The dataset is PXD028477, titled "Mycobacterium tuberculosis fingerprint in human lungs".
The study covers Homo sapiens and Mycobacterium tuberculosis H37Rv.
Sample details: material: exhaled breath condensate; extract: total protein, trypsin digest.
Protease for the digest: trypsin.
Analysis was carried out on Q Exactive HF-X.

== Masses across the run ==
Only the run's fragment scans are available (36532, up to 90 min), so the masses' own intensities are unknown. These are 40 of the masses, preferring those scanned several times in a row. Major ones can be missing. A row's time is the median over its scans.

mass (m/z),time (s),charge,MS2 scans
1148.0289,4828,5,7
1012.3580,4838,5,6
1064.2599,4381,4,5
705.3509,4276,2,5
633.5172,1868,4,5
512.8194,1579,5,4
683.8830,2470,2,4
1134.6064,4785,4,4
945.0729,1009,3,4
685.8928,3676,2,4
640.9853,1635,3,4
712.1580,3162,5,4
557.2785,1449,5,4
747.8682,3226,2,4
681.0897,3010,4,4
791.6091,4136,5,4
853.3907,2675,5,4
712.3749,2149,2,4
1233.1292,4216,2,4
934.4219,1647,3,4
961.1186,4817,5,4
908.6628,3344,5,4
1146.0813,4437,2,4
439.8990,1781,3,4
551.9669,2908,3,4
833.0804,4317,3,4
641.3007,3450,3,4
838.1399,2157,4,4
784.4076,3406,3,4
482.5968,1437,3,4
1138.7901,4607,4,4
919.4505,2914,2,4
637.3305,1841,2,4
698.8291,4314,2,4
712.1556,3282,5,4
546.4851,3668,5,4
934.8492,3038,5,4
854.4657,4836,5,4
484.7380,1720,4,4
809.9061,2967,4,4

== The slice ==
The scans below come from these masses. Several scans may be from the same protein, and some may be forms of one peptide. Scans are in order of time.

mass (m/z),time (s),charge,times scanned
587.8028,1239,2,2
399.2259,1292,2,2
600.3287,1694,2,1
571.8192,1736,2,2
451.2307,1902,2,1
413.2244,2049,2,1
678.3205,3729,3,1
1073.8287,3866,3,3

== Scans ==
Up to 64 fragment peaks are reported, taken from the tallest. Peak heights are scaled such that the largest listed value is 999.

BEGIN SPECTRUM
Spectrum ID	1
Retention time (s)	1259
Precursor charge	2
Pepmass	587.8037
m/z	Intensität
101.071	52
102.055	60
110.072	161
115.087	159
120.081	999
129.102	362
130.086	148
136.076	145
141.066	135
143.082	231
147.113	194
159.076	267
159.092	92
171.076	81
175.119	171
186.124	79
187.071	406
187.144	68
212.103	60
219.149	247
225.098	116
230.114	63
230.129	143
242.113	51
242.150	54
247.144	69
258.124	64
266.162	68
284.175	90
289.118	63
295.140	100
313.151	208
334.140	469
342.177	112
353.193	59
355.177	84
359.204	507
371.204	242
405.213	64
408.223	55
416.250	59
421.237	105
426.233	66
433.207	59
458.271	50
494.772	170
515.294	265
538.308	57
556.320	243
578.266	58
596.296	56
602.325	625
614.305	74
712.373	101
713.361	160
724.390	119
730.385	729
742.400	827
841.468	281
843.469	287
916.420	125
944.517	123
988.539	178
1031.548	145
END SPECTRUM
Plausible peptides:
  GEFVWK[Carbamidomethyl]SHK	likely
From: Hemopexin (HPX, P02790), if the peptide is right
Labelled peaks:
102.06	immonium E
110.07	immonium H
120.08	immonium F
129.10	y1-H2O
130.09	y1-NH3
147.11	y1
159.08	a2
159.09	immonium W
187.07	b2
219.15	internal FV-CO
225.10	internal SH
247.14	internal FV
266.16	y2-H2O
284.18	y2
334.14	b3
353.19	y3-H2O
371.20	y3
405.21	a4
421.24	y6(2+)
433.21	b4
494.77	y7(2+)
538.31	y4-H2O
556.32	y4
596.30	internal WK[Carbamidomethyl]SH
724.39	y5-H2O
742.40	y5
841.47	y6
988.54	y7

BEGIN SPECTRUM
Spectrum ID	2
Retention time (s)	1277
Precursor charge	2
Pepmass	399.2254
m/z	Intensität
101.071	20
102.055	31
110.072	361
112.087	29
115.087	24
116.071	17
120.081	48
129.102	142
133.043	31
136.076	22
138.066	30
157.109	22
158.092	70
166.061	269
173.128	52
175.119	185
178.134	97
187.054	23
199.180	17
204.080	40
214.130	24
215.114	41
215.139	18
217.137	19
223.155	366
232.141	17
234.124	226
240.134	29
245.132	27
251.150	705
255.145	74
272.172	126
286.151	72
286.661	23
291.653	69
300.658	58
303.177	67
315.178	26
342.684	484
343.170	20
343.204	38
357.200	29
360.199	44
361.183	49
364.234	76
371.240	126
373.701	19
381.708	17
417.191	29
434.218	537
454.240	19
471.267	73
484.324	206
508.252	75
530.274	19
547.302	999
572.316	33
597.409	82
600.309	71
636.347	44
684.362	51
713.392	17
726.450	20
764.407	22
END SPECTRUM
Plausible peptides:
  LHIMAGR	confident
From: Hemopexin (HPX, P02790) (or a close relative)
Labelled peaks:
110.07	immonium H
112.09	immonium R-NH3
157.11	y1-H2O
158.09	y1-NH3
175.12	y1
215.11	y2-NH3
217.14	internal IM-CO
223.16	a2
232.14	y2
245.13	internal IM
251.15	b2
286.15	y3-NH3
303.18	y3
342.68	y6(2+)
364.23	b3
417.19	y4-NH3
434.22	y4
530.27	y5-NH3
547.30	y5
684.36	y6
Probable co-eluting peptide: RGEKELLVPR (3+, m/z 399.58): b2 214.13, y2 272.17, b3 343.17, y3 371.24, b4 471.27, y4 484.32, y5 597.41, b5 600.31, b6 713.39, y6 726.45

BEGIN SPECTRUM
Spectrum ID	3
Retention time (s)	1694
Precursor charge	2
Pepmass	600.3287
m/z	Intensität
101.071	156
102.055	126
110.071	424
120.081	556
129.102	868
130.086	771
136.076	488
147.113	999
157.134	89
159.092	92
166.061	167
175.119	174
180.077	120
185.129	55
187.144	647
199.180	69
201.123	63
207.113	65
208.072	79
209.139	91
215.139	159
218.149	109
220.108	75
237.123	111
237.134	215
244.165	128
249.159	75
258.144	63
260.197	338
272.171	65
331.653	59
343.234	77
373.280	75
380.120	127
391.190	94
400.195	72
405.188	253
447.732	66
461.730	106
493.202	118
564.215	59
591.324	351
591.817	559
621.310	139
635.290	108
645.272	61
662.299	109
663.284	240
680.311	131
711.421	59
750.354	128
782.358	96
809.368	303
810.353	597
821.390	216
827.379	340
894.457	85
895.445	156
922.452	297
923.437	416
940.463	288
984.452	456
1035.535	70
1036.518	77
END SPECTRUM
Plausible peptides:
  QGH[Carbamidomethyl]NSVFLIK	unlikely
From: Hemopexin (HPX, P02790), if the peptide is right
Labelled peaks:
101.07	a1
110.07	immonium H
120.08	immonium F
129.10	y1-H2O
130.09	y1-NH3
147.11	y1
260.20	y2
331.65	b6-H2O(2+)
373.28	y3
405.19	b7-H2O(2+)
461.73	b8-H2O(2+)
564.22	b5-NH3
591.32	precursor-H2O(2+)
591.82	precursor-NH3(2+)
662.30	b6-H2O
663.28	b6-NH3
680.31	b6
809.37	b7-H2O
810.35	b7-NH3
827.38	b7
922.45	b8-H2O
923.44	b8-NH3
940.46	b8
1035.54	b9-H2O
1036.52	b9-NH3

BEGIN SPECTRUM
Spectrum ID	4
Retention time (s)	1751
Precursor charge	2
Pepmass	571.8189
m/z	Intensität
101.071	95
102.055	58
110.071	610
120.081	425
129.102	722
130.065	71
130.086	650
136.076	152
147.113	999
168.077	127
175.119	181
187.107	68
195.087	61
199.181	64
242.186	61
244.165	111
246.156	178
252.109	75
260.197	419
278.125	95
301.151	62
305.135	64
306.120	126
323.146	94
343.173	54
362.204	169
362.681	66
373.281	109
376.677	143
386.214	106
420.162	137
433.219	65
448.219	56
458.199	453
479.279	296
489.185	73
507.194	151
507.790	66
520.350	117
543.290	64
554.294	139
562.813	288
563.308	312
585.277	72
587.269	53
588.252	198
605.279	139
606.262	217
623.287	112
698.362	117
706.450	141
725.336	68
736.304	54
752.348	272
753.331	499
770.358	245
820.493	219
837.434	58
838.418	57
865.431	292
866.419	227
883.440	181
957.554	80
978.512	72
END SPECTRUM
Plausible peptides:
  QGHNSVFLIK	confident
From: Hemopexin (HPX, P02790)
Labelled peaks:
101.07	a1
110.07	immonium H
120.08	immonium F
129.10	y1-H2O
130.09	y1-NH3
147.11	y1
168.08	b2-H2O
187.11	internal SV
195.09	internal GH
242.19	y2-H2O
252.11	internal HN
260.20	y2
301.15	internal NSV
305.14	b3-H2O
306.12	b3-NH3
323.15	b3
373.28	y3
376.68	b7-H2O(2+)
420.16	b4-NH3
433.22	b8-H2O(2+)
448.22	internal NSVF
479.28	y8(2+)
507.19	b5-NH3
507.79	y9(2+)
520.35	y4
562.81	precursor-H2O(2+)
563.31	precursor-NH3(2+)
605.28	b6-H2O
606.26	b6-NH3
623.29	b6
706.45	y6
752.35	b7-H2O
753.33	b7-NH3
770.36	b7
820.49	y7
865.43	b8-H2O
866.42	b8-NH3
883.44	b8
957.55	y8
978.51	b9-H2O

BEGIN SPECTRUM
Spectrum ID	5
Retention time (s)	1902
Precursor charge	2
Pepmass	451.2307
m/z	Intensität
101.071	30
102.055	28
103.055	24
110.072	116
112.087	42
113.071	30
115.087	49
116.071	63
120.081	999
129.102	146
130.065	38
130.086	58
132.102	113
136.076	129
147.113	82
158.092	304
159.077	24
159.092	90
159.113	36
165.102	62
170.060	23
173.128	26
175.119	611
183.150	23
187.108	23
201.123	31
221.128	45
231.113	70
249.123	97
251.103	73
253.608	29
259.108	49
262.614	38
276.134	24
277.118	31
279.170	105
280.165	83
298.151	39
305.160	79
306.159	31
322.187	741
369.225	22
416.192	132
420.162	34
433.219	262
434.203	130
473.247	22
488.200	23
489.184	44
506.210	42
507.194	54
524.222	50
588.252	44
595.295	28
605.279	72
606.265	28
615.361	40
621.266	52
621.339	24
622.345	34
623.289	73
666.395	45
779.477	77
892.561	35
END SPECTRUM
Plausible peptides:
  QGHNSVFL	possible
From: Hemopexin (HPX, P02790), if the peptide is right
Labelled peaks:
101.07	a1
110.07	immonium H
120.08	immonium F
132.10	y1
158.09	a2
253.61	b5-H2O(2+)
262.61	b5(2+)
279.17	y2
420.16	b4-NH3
506.21	b5-H2O
507.19	b5-NH3
524.22	b5
595.30	a6
605.28	b6-H2O
606.27	b6-NH3
623.29	b6

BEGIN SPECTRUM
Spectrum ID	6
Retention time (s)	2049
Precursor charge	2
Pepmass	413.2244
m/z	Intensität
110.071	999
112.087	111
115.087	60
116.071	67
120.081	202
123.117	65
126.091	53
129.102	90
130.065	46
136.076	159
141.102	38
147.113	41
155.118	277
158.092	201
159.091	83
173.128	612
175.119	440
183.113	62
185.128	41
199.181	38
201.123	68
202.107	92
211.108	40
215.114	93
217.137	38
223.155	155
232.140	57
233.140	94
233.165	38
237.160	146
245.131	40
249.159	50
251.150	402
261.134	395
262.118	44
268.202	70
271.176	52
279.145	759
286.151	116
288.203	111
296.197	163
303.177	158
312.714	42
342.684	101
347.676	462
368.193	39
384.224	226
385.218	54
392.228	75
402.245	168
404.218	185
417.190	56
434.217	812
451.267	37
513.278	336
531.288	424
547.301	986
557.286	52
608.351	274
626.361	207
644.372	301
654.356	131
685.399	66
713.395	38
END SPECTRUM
Against scan 2, the neutral mass is about 28.00 Da heavier. Recurring here: scan 2's y1, y2, y3, y4, y5 and y6(2+). Shifted by that mass: that scan's b2 to 279.15, b3 to 392.23.
Plausible peptides:
  [Formyl]-LHIMAGR	probable
From: Hemopexin (HPX, P02790) (or a close relative)
Labelled peaks:
110.07	immonium H
112.09	immonium R-NH3
158.09	y1-NH3
175.12	y1
215.11	y2-NH3
217.14	internal IM-CO
232.14	y2
245.13	internal IM
251.15	a2
261.13	b2-H2O
279.15	b2
286.15	y3-NH3
303.18	y3
342.68	y6(2+)
392.23	b3
404.22	precursor-H2O(2+)
417.19	y4-NH3
434.22	y4
547.30	y5

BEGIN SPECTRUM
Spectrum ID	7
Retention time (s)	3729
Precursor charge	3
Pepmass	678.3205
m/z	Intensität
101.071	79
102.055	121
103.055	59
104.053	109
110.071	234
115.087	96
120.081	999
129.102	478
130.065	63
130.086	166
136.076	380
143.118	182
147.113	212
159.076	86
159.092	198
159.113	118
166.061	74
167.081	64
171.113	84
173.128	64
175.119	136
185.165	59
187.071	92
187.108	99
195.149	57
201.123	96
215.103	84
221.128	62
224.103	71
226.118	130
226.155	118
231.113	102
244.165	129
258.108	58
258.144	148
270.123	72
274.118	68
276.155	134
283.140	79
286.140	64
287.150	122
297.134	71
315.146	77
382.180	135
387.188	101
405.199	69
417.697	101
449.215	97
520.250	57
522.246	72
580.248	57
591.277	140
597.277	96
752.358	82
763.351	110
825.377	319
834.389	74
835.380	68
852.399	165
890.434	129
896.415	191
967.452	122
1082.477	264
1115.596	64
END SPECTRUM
Plausible peptides:
  QWPQGPSAVDAAFSWEEK	confident
From: Hemopexin (HPX, P02790)
Labelled peaks:
101.07	a1
102.06	immonium E
120.08	immonium F
129.10	y1-H2O
130.09	y1-NH3
143.12	internal AV-CO
147.11	y1
159.08	internal SA
159.09	immonium W
171.11	internal AV
187.07	internal DA
187.11	internal VD-CO
215.10	internal VD
226.12	internal PQ
258.11	internal DAA
258.14	y2-H2O
274.12	internal SW
276.16	y2
283.14	internal PQG
286.14	internal AVD
287.15	a2
297.13	b2-H2O
315.15	b2
387.19	y3-H2O
405.20	y3
522.25	b4-H2O
580.25	b5-NH3
591.28	y4
597.28	b5
763.35	b7-H2O
825.38	y6
834.39	b8-H2O
835.38	b8-NH3
852.40	b8
896.42	y7
967.45	y8
1082.48	y9

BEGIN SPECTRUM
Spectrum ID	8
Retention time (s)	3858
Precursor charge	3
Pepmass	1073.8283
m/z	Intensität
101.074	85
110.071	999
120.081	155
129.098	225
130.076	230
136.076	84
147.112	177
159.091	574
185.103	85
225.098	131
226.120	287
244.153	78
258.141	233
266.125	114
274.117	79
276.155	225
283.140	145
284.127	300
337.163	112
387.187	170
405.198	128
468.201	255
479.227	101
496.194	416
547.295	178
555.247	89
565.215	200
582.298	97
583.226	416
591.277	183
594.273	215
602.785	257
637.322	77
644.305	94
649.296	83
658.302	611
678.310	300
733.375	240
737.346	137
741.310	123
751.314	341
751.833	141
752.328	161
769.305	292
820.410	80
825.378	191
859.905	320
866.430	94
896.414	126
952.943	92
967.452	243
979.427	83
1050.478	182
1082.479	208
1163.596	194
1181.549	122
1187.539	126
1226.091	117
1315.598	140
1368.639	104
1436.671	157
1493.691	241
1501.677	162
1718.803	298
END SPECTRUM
Against scan 7, the neutral mass is about 1186.52 Da heavier. The peaks in common include that scan's y1, y2, y3, y4, y6, y7, y8 and y9. Moved by the same mass: that scan's b2 to 1501.68 (b12 here).
Plausible peptides:
  DGWHSWPIAHQWPQGPSAVDAAFSWEEK	confident
From: Hemopexin (HPX, P02790)
Labelled peaks:
110.07	immonium H
120.08	immonium F
147.11	y1
159.09	immonium W
225.10	internal HS
226.12	internal PQ
266.13	internal HQ
274.12	internal SW
276.16	y2
283.14	internal PQG
337.16	internal AHQ
387.19	y3-H2O
405.20	y3
468.20	a4
496.19	b4
547.30	internal PIAHQ
565.22	b5-H2O
583.23	b5
591.28	y4
594.27	b10(2+)
649.30	b11-H2O(2+)
658.30	b11(2+)
678.31	y5
733.38	internal PIAHQW
741.31	a6
769.31	b6
825.38	y6
859.91	y16(2+)
896.41	y7
952.94	y17(2+)
967.45	y8
1050.48	b9
1082.48	y9
1181.55	y10
1187.54	b10
1226.09	y22(2+)
1315.60	b11
1436.67	y13
1493.69	y14
1501.68	b12
1718.80	y16

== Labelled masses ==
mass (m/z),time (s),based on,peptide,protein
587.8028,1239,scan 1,GEFVWK[Carbamidomethyl]SHK (uncertain),"HPX, if the peptide is right"
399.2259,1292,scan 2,LHIMAGR,HPX (or a close relative)
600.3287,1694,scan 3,QGH[Carbamidomethyl]NSVFLIK (only a guess),"HPX, if the peptide is right"
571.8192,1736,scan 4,QGHNSVFLIK,HPX
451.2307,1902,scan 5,QGHNSVFL (only a guess),"HPX, if the peptide is right"
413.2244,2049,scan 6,[Formyl]-LHIMAGR,HPX (or a close relative)
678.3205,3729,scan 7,QWPQGPSAVDAAFSWEEK,HPX
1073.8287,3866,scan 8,DGWHSWPIAHQWPQGPSAVDAAFSWEEK,HPX

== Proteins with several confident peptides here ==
- Scans 2, 4, 6, 7 and 8: 4 peptides of Hemopexin (HPX, P02790). These scans cover residues 103-112, 290-317 and 372-378 of its 462 residues. 1 of the peptides could also come from a close relative. Scans 1, 3 and 5 may belong here too.